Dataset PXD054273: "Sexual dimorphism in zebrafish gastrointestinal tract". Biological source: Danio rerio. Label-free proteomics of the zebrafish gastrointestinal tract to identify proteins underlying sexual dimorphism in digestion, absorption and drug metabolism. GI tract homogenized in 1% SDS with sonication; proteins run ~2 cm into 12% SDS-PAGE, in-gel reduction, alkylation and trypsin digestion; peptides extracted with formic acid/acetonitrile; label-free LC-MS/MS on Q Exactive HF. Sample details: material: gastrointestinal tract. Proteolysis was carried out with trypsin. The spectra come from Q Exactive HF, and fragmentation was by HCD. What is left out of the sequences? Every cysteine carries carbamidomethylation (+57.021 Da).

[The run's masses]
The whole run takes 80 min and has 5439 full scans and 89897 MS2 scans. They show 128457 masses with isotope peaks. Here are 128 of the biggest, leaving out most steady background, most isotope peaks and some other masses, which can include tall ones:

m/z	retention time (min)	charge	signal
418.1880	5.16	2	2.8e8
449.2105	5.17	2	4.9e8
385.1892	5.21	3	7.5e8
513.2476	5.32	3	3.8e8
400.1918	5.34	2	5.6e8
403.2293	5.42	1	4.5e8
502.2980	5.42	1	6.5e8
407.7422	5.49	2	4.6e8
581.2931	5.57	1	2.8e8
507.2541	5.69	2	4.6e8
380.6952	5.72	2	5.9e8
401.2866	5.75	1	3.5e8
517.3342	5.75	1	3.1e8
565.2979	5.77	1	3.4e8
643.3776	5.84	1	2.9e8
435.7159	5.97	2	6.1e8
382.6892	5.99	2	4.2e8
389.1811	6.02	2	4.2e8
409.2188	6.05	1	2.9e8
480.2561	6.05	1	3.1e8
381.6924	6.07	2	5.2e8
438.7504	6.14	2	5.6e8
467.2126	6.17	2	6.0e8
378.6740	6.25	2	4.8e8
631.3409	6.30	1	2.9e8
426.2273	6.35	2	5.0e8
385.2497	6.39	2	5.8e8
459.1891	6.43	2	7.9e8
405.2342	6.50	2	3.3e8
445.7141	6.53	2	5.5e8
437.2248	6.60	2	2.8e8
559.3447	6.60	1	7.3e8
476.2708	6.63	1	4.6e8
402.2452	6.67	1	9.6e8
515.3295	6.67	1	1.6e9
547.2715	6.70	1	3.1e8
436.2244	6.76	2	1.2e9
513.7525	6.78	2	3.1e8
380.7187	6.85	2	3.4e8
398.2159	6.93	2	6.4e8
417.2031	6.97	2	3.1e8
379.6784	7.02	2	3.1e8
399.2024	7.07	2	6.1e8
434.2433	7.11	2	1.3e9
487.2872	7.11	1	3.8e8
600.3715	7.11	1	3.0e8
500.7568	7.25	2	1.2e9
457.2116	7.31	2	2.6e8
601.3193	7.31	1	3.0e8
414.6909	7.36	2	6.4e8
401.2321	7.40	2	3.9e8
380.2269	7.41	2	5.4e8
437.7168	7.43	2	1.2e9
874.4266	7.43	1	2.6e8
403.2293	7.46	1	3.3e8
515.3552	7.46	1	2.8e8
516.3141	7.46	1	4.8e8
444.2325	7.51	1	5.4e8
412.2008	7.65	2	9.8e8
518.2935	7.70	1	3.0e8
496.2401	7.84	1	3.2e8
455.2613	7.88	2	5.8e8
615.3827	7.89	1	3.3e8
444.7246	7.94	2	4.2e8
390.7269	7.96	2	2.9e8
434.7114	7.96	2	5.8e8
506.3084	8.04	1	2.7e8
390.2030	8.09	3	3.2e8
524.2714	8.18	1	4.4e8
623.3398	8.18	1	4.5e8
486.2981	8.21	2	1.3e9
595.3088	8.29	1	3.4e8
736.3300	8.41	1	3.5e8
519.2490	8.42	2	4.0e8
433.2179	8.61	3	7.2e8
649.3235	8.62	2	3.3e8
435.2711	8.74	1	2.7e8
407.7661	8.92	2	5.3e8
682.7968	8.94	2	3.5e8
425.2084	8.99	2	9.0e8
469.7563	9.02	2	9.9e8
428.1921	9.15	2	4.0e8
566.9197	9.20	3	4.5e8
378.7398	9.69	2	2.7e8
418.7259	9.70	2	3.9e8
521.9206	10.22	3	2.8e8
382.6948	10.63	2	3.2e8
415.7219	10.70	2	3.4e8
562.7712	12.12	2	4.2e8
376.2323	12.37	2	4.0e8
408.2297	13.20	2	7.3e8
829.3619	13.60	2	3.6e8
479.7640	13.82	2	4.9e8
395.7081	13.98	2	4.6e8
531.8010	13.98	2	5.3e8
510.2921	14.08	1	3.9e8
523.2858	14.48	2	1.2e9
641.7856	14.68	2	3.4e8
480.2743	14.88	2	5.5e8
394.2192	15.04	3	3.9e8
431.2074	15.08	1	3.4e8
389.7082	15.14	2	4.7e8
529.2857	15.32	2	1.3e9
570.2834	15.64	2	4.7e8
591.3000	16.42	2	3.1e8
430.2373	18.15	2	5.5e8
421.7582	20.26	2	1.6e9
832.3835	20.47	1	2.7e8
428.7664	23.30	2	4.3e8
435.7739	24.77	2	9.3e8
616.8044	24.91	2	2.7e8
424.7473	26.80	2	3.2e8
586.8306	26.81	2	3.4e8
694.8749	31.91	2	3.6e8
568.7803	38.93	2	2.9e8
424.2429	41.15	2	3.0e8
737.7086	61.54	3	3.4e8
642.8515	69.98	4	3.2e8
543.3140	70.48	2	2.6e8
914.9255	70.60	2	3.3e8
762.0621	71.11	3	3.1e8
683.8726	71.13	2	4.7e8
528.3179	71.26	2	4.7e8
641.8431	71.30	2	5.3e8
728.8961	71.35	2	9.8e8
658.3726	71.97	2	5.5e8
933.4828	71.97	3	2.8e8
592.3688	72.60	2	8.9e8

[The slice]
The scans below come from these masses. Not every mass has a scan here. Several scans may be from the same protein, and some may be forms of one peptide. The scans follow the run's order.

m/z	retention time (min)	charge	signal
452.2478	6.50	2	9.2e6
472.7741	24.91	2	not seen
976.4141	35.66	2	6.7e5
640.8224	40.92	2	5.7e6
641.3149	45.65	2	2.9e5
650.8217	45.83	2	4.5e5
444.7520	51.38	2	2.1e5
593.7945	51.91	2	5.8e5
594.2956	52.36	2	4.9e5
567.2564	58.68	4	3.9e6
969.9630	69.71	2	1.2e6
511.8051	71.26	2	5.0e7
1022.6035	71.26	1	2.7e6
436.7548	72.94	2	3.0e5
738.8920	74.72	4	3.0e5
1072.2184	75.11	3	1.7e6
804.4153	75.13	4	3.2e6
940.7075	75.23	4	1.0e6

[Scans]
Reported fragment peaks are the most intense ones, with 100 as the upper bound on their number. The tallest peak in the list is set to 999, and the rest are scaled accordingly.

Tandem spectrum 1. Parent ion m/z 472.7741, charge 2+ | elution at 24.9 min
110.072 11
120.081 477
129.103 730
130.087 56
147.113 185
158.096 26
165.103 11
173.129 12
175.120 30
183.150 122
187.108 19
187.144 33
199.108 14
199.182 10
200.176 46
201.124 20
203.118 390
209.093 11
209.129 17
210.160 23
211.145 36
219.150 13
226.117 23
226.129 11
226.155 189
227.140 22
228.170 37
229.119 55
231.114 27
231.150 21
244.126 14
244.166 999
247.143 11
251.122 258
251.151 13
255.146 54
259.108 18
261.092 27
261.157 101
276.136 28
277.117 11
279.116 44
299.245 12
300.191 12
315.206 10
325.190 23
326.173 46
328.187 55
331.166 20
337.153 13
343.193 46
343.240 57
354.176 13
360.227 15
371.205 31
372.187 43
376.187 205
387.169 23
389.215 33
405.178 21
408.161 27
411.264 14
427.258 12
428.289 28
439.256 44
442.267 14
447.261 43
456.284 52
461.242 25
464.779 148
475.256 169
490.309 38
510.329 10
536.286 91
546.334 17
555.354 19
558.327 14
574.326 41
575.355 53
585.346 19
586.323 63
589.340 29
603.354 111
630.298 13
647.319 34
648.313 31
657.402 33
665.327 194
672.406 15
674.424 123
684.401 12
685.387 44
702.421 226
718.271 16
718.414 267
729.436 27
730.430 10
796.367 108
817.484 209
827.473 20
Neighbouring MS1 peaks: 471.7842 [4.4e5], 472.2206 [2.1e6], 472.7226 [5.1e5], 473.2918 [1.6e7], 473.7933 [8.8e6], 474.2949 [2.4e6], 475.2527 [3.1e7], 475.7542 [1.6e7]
Annotation: 147.113 [y1] | 261.157 [y2] | 360.227 [y3] | 244.126 [b2] | 343.193 [b3] | 456.284 [b4] | 684.401 [b6] | 129.103 [y1-18] | 130.087 [y1-17] | 226.117 [b2-18] | 325.190 [b3-18] | 326.173 [b3-17] | 439.256 [b4-17] | 315.206 [a3] | 428.289 [a4]
Likeliest peptide: KDVLEVNK (90%)
From: TNFAIP3-interacting protein 1 isoform X1 (tnip1, A0AC58H654)
Apparently also in the isolation window: FMEFQNK/2 at m/z 472.22, with 279.116 [b2] | 389.215 [y3] | 408.161 [b3] | 536.286 [y4] | 665.327 [y5] | 796.367 [y6]

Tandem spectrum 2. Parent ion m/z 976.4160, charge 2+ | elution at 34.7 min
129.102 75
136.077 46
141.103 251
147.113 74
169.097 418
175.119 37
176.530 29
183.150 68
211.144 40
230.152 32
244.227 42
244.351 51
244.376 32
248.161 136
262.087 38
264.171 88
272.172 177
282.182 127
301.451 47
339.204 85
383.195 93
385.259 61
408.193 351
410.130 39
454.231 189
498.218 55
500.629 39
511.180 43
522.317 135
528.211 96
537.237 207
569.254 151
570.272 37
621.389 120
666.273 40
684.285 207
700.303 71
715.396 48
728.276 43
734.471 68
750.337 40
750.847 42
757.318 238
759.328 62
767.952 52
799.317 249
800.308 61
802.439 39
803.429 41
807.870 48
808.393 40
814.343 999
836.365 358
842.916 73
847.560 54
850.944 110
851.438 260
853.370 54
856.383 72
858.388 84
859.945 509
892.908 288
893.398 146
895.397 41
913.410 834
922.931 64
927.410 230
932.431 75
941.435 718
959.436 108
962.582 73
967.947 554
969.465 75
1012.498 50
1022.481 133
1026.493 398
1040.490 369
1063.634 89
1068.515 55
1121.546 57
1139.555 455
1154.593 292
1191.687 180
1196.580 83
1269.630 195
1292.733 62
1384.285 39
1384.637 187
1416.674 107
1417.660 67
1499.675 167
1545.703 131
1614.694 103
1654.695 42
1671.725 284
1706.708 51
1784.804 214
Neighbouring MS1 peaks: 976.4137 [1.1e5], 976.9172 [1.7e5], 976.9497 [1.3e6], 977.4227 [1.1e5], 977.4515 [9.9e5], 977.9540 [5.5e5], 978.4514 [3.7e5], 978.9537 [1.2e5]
Annotation: none
Likeliest peptide: not identified

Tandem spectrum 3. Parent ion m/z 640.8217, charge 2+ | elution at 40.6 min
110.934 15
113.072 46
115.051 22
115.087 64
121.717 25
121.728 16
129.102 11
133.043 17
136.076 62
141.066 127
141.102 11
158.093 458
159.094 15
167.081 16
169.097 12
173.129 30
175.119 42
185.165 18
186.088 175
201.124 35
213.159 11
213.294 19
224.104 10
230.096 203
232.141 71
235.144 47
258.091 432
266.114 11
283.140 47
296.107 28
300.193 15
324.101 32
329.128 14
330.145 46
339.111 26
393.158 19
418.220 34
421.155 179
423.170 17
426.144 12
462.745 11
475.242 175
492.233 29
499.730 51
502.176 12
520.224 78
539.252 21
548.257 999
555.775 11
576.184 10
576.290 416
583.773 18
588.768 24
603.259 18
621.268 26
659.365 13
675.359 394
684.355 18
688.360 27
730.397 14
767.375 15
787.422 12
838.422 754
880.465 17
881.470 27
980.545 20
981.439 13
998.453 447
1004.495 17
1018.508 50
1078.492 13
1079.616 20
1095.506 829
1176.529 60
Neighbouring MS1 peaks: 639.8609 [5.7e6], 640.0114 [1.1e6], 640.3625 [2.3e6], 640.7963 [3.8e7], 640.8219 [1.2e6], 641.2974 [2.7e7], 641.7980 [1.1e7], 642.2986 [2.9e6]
Annotation: 175.119 [y1] | 659.365 [y5] | 730.397 [y6] | 1018.508 [y9] | 158.093 [y1-17] | 235.144 [a2] | 136.076 [imm(Y)] | 159.094 [imm(W)]
Likeliest peptide: YVSNSAWANIR (90%)
From: Deoxyribonuclease-1 isoform X1 (dnase1, A0AC58ILR1)

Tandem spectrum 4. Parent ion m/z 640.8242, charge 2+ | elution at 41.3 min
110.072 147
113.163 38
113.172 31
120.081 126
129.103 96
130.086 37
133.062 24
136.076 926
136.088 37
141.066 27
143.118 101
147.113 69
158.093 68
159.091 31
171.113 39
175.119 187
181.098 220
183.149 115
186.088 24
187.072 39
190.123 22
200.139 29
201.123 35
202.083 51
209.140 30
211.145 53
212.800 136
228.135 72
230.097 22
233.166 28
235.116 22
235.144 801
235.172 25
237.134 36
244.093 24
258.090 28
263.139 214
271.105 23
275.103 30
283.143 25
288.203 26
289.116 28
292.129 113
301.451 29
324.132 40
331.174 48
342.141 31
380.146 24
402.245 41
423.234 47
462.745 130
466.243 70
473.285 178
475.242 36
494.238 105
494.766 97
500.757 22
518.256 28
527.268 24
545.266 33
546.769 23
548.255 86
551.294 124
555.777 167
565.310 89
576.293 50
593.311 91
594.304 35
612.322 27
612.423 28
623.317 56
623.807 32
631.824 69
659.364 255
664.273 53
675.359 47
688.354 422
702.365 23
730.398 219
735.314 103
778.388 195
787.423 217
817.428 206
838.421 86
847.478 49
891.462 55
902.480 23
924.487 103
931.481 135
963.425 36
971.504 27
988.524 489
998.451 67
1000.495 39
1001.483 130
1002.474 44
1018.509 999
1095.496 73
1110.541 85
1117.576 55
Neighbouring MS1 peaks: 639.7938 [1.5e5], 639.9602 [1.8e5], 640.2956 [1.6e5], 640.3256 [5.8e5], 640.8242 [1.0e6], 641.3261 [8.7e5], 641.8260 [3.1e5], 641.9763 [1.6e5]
The same precursor as scan 3. Recurring here: that scan's y1, y5, y6 and y9.
Annotation: 175.119 [y1] | 288.203 [y2] | 402.245 [y3] | 473.285 [y4] | 659.364 [y5] | 730.398 [y6] | 817.428 [y7] | 931.481 [y8] | 466.243 [y8^2] | 1018.509 [y9] | 1117.576 [y10] | 263.139 [b2] | 158.093 [y1-17] | 1000.495 [y9-18] | 1001.483 [y9-17] | 500.757 [y9-18^2] | 235.144 [a2] | 631.824 [precursor-18^2] | 186.088 [int AN] | 200.139 [int NI-28] | 202.083 [int SN] | 228.135 [int NI] | 271.105 [int SNS-18] | 289.116 [int SNS] | 136.076 [imm(Y)] | 159.091 [imm(W)]
Likeliest peptide: YVSNSAWANIR (99%)
From: Deoxyribonuclease-1 isoform X1 (dnase1, A0AC58ILR1)

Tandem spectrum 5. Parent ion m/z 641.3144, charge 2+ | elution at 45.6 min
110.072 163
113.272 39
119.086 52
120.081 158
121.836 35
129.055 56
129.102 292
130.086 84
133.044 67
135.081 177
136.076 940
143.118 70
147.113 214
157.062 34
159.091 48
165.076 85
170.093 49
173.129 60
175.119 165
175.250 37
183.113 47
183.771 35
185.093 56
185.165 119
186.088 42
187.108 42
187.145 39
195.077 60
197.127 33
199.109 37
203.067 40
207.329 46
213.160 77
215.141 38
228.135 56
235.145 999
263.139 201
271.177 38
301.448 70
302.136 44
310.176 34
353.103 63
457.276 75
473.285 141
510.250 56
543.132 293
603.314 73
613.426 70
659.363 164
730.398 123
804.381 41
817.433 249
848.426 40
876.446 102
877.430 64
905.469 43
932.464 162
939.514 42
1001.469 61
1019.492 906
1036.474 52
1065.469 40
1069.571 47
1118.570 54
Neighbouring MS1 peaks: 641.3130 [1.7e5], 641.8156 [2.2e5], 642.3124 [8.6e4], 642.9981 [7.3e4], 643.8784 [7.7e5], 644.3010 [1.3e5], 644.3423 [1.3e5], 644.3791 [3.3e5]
Against scan 4, this peptide measures about 0.98 Da heavier. Recurring here: that scan's b2, y1, y4, y5, y6 and y7. Shifted by that mass: that scan's y8 to 932.464, y9 to 1019.492, y10 to 1118.570.
Annotation: 175.119 [y1] | 473.285 [y4] | 659.363 [y5] | 730.398 [y6] | 817.433 [y7] | 932.464 [y8] | 1019.492 [y9] | 510.250 [y9^2] | 1118.570 [y10] | 263.139 [b2] | 271.177 [y2-17] | 235.145 [a2] | 186.088 [int AN] | 187.108 [int VS] | 203.067 [int SN[Deamidated]] | 228.135 [int NI] | 302.136 [int VSN[Deamidated]] | 136.076 [imm(Y)] | 159.091 [imm(W)]
Likeliest peptide: YVSN[Deamidated]SAWANIR (99%)
From: Deoxyribonuclease-1 isoform X1 (dnase1, A0AC58ILR1)

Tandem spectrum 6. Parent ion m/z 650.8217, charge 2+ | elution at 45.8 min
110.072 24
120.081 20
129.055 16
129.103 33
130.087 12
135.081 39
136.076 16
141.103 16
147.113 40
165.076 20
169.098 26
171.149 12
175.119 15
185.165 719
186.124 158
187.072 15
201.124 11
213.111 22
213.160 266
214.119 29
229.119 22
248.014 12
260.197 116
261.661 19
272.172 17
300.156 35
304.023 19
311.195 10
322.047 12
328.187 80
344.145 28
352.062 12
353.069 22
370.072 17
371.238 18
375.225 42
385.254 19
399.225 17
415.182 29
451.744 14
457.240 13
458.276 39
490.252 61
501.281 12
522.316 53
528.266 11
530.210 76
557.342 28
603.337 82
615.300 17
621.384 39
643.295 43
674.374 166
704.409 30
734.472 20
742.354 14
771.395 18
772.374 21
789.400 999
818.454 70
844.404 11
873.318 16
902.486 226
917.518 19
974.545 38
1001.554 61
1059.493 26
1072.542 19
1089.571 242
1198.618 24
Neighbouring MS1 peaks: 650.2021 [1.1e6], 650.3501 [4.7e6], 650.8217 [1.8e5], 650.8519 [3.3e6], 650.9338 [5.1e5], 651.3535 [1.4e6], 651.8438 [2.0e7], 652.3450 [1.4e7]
Annotation: 147.113 [y1] | 1059.493 [y9] | 457.240 [b6] | 844.404 [b9] | 129.103 [y1-18] | 130.087 [y1-17] | 120.081 [imm(F)] | 136.076 [imm(Y)]
Likeliest peptide: GALGSACVQYFK (90%)
From: Dihydropteridine reductase (qdprb.1, Q66IB5)

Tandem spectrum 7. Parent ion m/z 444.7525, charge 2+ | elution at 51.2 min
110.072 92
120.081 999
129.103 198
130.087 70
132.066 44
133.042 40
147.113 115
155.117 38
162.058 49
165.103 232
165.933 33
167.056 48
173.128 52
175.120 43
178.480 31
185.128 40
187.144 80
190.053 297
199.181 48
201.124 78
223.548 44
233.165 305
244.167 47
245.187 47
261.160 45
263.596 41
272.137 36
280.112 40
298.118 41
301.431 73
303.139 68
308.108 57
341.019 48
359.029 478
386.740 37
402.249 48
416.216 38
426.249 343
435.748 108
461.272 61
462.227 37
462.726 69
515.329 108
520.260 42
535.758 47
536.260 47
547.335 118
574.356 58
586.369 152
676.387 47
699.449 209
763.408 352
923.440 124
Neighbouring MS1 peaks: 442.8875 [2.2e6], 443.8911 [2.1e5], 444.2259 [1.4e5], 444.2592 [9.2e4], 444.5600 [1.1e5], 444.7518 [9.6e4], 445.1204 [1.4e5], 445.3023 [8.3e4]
Annotation: 175.120 [y1] | 402.249 [y3] | 515.329 [y4] | 586.369 [y5] | 699.449 [y6] | 190.053 [b1] | 303.139 [b2] | 272.137 [y2-17] | 162.058 [a1] | 435.748 [precursor-18^2]
Likeliest peptide: [Acetyl]-M[Oxidation]LALINR (99%)
From: ADP-ribosylation factor-like protein 8B-A (arl8ba, Q6NZW8)

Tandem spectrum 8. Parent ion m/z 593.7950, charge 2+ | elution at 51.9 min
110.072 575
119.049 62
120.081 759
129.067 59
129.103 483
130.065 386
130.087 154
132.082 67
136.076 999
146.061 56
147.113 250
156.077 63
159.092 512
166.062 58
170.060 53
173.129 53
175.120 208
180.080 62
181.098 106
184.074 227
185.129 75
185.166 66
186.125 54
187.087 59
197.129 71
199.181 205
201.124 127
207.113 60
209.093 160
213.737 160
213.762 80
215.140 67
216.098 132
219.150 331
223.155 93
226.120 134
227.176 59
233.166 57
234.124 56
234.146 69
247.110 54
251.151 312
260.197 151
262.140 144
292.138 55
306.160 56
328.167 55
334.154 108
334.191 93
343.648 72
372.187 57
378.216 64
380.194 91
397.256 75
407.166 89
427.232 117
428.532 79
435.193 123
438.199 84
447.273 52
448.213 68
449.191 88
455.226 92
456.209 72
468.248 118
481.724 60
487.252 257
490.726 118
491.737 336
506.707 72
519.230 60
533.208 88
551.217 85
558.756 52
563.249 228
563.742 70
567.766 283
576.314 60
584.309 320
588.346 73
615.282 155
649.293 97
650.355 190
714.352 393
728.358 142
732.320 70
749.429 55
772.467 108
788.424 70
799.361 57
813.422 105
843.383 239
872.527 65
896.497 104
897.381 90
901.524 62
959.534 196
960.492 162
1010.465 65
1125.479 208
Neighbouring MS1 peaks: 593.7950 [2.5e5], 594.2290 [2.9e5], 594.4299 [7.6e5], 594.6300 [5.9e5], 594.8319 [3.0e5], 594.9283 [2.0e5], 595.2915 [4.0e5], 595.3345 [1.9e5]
Annotation: 147.113 [y1] | 234.146 [y2] | 468.248 [y4] | 615.282 [y5] | 714.352 [y6] | 813.422 [y7] | 960.492 [y8] | 129.103 [y1-18] | 130.087 [y1-17] | 650.355 [y6-64] | 896.497 [y8-64] | 209.093 [b2-18] | 455.226 [b4-18] | 120.081 [imm(F)]
Likeliest peptide: EPFVVM[Oxidation]FSSK (98%)
From: Deoxyribonuclease-1 isoform X1 (dnase1, A0AC58ILR1)

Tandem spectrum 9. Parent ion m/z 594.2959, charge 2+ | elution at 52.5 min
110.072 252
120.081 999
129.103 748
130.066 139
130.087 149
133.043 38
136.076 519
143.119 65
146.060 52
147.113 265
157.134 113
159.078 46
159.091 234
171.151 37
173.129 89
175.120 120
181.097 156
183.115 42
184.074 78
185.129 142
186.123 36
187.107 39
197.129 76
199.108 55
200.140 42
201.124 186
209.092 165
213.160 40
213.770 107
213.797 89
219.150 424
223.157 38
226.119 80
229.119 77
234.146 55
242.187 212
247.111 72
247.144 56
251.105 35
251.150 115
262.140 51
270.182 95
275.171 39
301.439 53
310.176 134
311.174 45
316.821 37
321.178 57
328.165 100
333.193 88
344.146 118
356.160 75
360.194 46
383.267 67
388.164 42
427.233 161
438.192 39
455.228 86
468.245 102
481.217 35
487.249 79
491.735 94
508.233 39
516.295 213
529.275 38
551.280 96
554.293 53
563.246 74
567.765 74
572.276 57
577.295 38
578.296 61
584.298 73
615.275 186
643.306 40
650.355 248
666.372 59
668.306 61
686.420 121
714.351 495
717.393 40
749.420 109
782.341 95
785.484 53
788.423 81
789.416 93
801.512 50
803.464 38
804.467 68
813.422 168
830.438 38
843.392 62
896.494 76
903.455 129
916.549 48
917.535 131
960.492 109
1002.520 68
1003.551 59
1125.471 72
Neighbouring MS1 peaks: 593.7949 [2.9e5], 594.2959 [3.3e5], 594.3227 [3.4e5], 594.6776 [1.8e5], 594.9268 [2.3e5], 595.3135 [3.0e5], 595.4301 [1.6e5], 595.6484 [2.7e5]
Annotation: 147.113 [y1] | 234.146 [y2] | 321.178 [y3] | 468.245 [y4] | 615.275 [y5] | 714.351 [y6] | 813.422 [y7] | 960.492 [y8] | 529.275 [y9^2] | 129.103 [y1-18] | 130.087 [y1-17] | 551.280 [y5-64] | 650.355 [y6-64] | 749.420 [y7-64] | 896.494 [y8-64] | 209.092 [b2-18] | 356.160 [b3-18] | 455.228 [b4-18] | 554.293 [b5-18] | 199.108 [a2] | 120.081 [imm(F)]
Likeliest peptide: EPFVVM[Oxidation]FSSK as its M+1 isotope (99%)
From: Deoxyribonuclease-1 isoform X1 (dnase1, A0AC58ILR1)

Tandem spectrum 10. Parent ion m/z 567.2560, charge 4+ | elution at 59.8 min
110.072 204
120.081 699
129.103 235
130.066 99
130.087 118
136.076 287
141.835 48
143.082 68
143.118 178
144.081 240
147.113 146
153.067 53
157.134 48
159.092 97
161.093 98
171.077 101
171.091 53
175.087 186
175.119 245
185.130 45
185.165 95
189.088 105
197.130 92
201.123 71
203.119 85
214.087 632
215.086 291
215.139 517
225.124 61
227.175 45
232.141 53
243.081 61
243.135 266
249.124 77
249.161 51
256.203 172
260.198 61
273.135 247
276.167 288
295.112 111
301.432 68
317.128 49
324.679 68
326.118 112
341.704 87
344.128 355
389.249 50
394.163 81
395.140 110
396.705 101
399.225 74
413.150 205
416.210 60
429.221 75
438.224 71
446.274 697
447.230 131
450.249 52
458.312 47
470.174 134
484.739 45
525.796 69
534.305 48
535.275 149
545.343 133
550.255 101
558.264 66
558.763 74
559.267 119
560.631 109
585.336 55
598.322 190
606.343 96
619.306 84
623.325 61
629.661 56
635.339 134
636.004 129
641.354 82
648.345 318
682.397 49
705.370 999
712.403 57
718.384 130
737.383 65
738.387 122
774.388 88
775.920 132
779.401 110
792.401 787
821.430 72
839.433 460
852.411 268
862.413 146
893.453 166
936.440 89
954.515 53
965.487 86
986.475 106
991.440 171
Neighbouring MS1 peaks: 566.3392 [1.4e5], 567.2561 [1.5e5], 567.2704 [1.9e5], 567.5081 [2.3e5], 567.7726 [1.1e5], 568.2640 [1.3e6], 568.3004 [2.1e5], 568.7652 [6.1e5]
Annotation: none
Likeliest peptide: no peptide assigned

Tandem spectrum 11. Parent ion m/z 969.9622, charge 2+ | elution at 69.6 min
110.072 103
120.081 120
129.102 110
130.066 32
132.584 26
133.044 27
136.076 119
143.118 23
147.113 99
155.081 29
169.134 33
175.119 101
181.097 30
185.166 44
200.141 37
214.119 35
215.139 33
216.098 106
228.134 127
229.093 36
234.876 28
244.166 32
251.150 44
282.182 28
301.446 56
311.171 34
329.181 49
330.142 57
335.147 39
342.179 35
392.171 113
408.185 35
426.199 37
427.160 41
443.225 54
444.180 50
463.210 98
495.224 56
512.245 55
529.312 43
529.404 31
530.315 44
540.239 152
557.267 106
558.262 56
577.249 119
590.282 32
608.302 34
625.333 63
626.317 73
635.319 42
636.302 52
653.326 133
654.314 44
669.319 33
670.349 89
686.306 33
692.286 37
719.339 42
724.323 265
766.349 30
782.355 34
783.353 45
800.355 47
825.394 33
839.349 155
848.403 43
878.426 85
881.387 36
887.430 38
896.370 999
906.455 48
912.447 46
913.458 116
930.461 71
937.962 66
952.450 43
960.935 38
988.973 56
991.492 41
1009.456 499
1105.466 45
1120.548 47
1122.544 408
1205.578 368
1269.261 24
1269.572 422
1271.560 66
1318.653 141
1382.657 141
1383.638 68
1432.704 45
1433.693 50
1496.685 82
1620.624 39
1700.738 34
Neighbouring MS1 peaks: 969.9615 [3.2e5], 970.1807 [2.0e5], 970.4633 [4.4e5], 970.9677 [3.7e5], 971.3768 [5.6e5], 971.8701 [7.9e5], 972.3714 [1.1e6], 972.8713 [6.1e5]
Annotation: 175.119 [y1] | 335.147 [y2] | 392.171 [y3] | 463.210 [y4] | 577.249 [y5] | 724.323 [y6] | 839.349 [y7] | 896.370 [y8] | 1009.456 [y9] | 1122.544 [y10] | 1269.572 [y11] | 1382.657 [y12] | 1496.685 [y13] | 228.134 [b2] | 329.181 [b3] | 443.225 [b4] | 557.267 [b5] | 670.349 [b6] | 930.461 [b8] | 1205.578 [y11-64] | 1318.653 [y12-64] | 1432.704 [y13-64] | 311.171 [b3-18] | 426.199 [b4-17] | 540.239 [b5-17] | 653.326 [b6-17] | 800.355 [b7-17] | 913.458 [b8-17] | 200.141 [a2] | 937.962 [precursor-64^2] | 216.098 [int NT] | 229.093 [int NN] | 330.142 [int NTN] | 342.179 [int NNI] | 120.081 [imm(F)] | 133.044 [imm(C(cam))]
Likeliest peptide: LNTNNIM[Oxidation]LLGDFNAGCR (99%)
From: Deoxyribonuclease-1 isoform X1 (dnase1, A0AC58ILR1)

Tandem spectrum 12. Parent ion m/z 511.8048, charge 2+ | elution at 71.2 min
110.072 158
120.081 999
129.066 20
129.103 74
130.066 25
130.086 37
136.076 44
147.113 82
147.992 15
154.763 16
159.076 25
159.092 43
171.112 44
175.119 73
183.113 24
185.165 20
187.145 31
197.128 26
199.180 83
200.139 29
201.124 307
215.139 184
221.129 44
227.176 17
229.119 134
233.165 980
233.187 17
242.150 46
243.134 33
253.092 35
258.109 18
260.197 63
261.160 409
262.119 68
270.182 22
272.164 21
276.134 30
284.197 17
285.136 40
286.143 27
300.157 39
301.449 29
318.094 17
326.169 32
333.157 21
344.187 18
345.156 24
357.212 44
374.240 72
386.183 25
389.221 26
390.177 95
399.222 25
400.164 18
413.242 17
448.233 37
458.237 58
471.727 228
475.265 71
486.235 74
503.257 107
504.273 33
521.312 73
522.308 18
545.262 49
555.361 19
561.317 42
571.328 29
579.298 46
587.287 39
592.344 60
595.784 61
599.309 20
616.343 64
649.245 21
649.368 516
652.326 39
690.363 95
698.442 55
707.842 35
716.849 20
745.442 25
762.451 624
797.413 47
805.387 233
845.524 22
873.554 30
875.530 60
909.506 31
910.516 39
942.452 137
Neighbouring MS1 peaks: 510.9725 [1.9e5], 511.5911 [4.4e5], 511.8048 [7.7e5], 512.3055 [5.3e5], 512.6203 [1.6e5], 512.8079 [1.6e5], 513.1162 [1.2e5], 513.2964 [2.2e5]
Annotation: 147.113 [y1] | 260.197 [y2] | 521.312 [y4] | 592.344 [y5] | 762.451 [y7] | 875.530 [y8] | 261.160 [b2] | 374.240 [b3] | 649.368 [b6] | 129.103 [y1-18] | 130.086 [y1-17] | 357.212 [y3-17] | 504.273 [y4-17] | 233.165 [a2] | 129.066 [int GA] | 171.112 [int IG] | 199.180 [int LI-28] | 227.176 [int LI] | 242.150 [int IGA] | 262.119 [int FN] | 276.134 [int GAF] | 284.197 [int LIG] | 333.157 [int AFN] | 389.221 [int IGAF] | 390.177 [int GAFN] | 120.081 [imm(F)]
Likeliest peptide: FLIGAFNIK (99%)
From: Deoxyribonuclease-1 isoform X1 (dnase1, A0AC58ILR1)

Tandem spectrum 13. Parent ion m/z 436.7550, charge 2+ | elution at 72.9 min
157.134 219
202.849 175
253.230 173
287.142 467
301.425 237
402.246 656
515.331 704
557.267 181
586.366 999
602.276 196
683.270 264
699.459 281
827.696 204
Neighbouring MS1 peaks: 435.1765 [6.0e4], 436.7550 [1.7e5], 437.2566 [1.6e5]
Compared with scan 7, this peptide measures about 16.00 Da lighter. Shared peaks include that scan's y3, y4 and y5. Moved by the same mass: scan 7's b2 to 287.142.
Annotation: 402.246 [y3] | 515.331 [y4] | 586.366 [y5] | 287.142 [b2]
Likeliest peptide: [Acetyl]-MLALINR (99%)
From: ADP-ribosylation factor-like protein 8B-A (arl8ba, Q6NZW8)

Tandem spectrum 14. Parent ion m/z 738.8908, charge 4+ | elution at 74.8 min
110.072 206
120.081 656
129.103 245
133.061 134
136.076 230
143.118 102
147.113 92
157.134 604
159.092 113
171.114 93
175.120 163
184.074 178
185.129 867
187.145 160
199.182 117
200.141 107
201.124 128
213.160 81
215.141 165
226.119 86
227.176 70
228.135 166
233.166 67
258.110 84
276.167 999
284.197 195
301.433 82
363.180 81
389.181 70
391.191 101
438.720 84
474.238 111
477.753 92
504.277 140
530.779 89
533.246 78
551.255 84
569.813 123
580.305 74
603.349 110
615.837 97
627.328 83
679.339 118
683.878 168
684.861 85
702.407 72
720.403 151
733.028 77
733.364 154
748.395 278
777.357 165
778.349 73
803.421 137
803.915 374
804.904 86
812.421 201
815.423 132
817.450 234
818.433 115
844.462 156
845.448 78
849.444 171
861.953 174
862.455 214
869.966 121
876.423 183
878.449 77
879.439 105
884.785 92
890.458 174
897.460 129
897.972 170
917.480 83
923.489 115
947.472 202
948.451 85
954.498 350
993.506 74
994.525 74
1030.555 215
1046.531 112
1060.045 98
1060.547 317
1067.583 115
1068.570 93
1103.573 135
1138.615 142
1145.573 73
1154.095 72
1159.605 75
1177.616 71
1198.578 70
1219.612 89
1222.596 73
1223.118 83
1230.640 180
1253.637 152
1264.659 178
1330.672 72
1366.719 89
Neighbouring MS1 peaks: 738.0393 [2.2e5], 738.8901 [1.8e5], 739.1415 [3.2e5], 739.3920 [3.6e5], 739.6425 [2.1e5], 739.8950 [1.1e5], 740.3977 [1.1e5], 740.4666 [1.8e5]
Annotation: 175.120 [y1] | 276.167 [y2] | 391.191 [y3] | 504.277 [y4] | 603.349 [y5] | 702.407 [y6] | 817.450 [y7] | 954.498 [y8] | 477.753 [y8^2] | 1067.583 [y9] | 1138.615 [y10] | 569.813 [y10^2] | 1253.637 [y11] | 627.328 [y11^2] | 1366.719 [y12] | 683.878 [y12^2] | 748.395 [y13^2] | 812.421 [y14^2] | 861.953 [y15^2] | 897.460 [y16^2] | 1060.045 [y19^2] | 1103.573 [y20^2] | 1154.095 [y21^2] | 815.423 [y22^3] | 890.458 [y24^3] | 923.489 [y25^3] | 185.129 [b2] | 284.197 [b3] | 1060.547 [b10] | 530.779 [b10^2] | 1159.605 [b11] | 580.305 [b11^2] | 1230.640 [b12] | 615.837 [b12^2] | 1068.570 [b20^2] | 803.421 [y14-18^2] | 803.915 [y14-17^2] | 1145.573 [y21-17^2] | 1330.672 [b25-17^2] | 157.134 [a2] | 143.118 [int VA-28] | 171.114 [int VA] | 200.141 [int VQ-28] | 213.160 [int LV] | 226.119 [int PQ] | 228.135 [int VQ] | 258.110 [int QE] | 363.180 [int PQH] | 551.255 [int PQHTS] | 110.072 [imm(H)] | 862.455 [y15^2 M+1]
Likeliest peptide: ALVPQHTSPEVAVQEIDALHDVVLDTR (99%)
From: Deoxyribonuclease-1 isoform X1 (dnase1, A0AC58ILR1)

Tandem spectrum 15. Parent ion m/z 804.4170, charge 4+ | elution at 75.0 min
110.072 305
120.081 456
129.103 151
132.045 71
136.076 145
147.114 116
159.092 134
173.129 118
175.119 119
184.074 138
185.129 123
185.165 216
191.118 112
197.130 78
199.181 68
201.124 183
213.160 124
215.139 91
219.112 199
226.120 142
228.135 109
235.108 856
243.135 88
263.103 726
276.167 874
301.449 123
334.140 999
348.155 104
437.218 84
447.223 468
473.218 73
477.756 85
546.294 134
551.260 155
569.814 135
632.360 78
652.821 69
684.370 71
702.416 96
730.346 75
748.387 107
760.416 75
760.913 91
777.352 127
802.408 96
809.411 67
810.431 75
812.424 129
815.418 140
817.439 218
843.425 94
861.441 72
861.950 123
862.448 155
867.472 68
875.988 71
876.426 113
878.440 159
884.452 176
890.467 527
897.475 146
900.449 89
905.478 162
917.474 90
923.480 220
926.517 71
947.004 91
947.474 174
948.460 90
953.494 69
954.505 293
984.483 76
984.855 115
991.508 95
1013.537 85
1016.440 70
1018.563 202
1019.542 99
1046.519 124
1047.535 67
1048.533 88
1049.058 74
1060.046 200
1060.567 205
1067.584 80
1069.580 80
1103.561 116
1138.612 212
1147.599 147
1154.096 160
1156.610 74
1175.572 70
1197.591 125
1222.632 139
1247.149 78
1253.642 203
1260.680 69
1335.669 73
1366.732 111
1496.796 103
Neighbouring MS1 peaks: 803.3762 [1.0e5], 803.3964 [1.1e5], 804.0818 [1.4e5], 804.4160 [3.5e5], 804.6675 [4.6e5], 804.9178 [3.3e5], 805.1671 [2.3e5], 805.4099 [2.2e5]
Against scan 14, the neutral mass is about 262.10 Da heavier. Shared peaks include scan 14's y15^2, y16^2, y19^2, y20^2, y21^2, y22^3, y24^3 and y25^3. Moved by the same mass: scan 14's b2 to 447.223 (b4 here), b3 to 546.294 (b5 here).
Annotation: 175.119 [y1] | 276.167 [y2] | 702.416 [y6] | 817.439 [y7] | 954.505 [y8] | 477.756 [y8^2] | 1067.584 [y9] | 1138.612 [y10] | 569.814 [y10^2] | 1253.642 [y11] | 1366.732 [y12] | 748.387 [y13^2] | 812.424 [y14^2] | 861.950 [y15^2] | 897.475 [y16^2] | 947.004 [y17^2] | 1060.046 [y19^2] | 1103.561 [y20^2] | 1154.096 [y21^2] | 1222.632 [y22^2] | 815.418 [y22^3] | 890.467 [y24^3] | 923.480 [y25^3] | 984.855 [y27^3] | 263.103 [b2] | 334.140 [b3] | 447.223 [b4] | 546.294 [b5] | 991.508 [b9-18] | 1175.572 [b11-18] | 652.821 [b12-18^2] | 235.108 [a2] | 185.129 [int AL] | 185.165 [int LV-28] | 191.118 [int FA-28] | 197.130 [int VP] | 213.160 [int LV] | 215.139 [int EI-28] | 219.112 [int FA] | 226.120 [int PQ] | 228.135 [int VQ] | 243.135 [int EI] | 551.260 [int PQHTS] | 110.072 [imm(H)] | 120.081 [imm(F)] | 862.448 [y15^2 M+1]
Likeliest peptide: DFALVPQHTSPEVAVQEIDALHDVVLDTR (99%)
From: Deoxyribonuclease-1 isoform X1 (dnase1, A0AC58ILR1)

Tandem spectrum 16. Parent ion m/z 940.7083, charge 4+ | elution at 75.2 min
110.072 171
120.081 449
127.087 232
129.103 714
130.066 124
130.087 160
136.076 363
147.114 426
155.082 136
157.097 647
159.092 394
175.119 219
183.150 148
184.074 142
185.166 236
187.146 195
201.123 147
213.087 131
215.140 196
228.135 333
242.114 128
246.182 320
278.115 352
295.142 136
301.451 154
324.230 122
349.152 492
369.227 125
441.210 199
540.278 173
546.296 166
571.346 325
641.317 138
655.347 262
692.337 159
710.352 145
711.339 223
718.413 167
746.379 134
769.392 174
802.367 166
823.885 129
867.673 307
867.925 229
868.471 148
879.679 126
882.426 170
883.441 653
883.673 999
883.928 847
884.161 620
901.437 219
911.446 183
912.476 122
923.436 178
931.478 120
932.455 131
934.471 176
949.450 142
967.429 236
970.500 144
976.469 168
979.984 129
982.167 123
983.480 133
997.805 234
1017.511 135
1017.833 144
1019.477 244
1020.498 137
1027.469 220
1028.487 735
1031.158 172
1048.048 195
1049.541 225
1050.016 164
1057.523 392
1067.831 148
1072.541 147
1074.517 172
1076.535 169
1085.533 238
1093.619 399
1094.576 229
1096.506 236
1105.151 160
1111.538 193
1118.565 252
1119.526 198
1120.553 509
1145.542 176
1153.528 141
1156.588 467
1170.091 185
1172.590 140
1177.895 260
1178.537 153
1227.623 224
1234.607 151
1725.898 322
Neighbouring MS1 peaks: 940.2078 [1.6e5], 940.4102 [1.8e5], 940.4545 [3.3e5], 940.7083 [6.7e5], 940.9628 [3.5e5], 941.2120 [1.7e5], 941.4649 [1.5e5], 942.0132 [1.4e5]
Annotation: 147.114 [y1] | 246.182 [y2] | 571.346 [y5] | 718.413 [y6] | 970.500 [y8] | 1057.523 [y9] | 1049.541 [y19^2] | 769.392 [y21^3] | 997.805 [y26^3] | 157.097 [b2] | 228.135 [b3] | 540.278 [b7] | 130.087 [y1-17] | 129.103 [a2] | 242.114 [int PGS] | 441.210 [int PGSAQ] | 110.072 [imm(H)] | 120.081 [imm(F)] | 159.092 [imm(W)]
Likeliest peptide: GVAPGSAQVFDFM[Oxidation]EAHGLSQDWALAVSDHFPVEVK as its M+2 isotope (75%) or GVAP[Oxidation]GSAQVFDFMEAHGLSQDWALAVSDHFPVEVK as its M+2 isotope (10%)
The doubt is over which residue is modified.
From: Deoxyribonuclease-1 isoform X1 (dnase1, A0AC58ILR1)

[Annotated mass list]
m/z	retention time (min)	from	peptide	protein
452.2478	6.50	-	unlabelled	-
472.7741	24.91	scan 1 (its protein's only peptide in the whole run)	KDVLEVNK	tnip1 (rests on one peptide)
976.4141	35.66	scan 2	unlabelled	-
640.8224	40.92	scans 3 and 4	YVSNSAWANIR	dnase1
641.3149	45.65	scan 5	YVSN[Deamidated]SAWANIR	dnase1
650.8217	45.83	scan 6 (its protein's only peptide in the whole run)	GALGSACVQYFK	qdprb.1 (rests on one peptide)
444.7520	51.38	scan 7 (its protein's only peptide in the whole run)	[Acetyl]-M[Oxidation]LALINR	arl8ba (rests on one peptide)
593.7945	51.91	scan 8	EPFVVM[Oxidation]FSSK	dnase1
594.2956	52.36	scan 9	EPFVVM[Oxidation]FSSK as its M+1 isotope	dnase1
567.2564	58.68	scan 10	unlabelled	-
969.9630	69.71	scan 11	LNTNNIM[Oxidation]LLGDFNAGCR	dnase1
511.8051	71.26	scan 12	FLIGAFNIK	dnase1
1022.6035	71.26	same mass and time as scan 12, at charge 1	FLIGAFNIK	dnase1
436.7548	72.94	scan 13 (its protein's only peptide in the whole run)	[Acetyl]-MLALINR	arl8ba (rests on one peptide)
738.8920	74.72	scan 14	ALVPQHTSPEVAVQEIDALHDVVLDTR	dnase1
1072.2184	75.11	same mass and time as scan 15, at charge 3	DFALVPQHTSPEVAVQEIDALHDVVLDTR	dnase1
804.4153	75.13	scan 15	DFALVPQHTSPEVAVQEIDALHDVVLDTR	dnase1
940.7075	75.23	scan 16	GVAPGSAQVFDFM[Oxidation]EAHGLSQDWALAVSDHFPVEVK as its M+2 isotope (site uncertain)	dnase1

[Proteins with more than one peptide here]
- Scans 3, 4, 5, 8, 9, 11, 12, 14, 15 and 16: 7 peptides of Deoxyribonuclease-1 isoform X1 (dnase1, A0AC58ILR1). These scans cover residues 20-28, 132-141, 146-174, 177-204 and 242-276 of its 278 residues.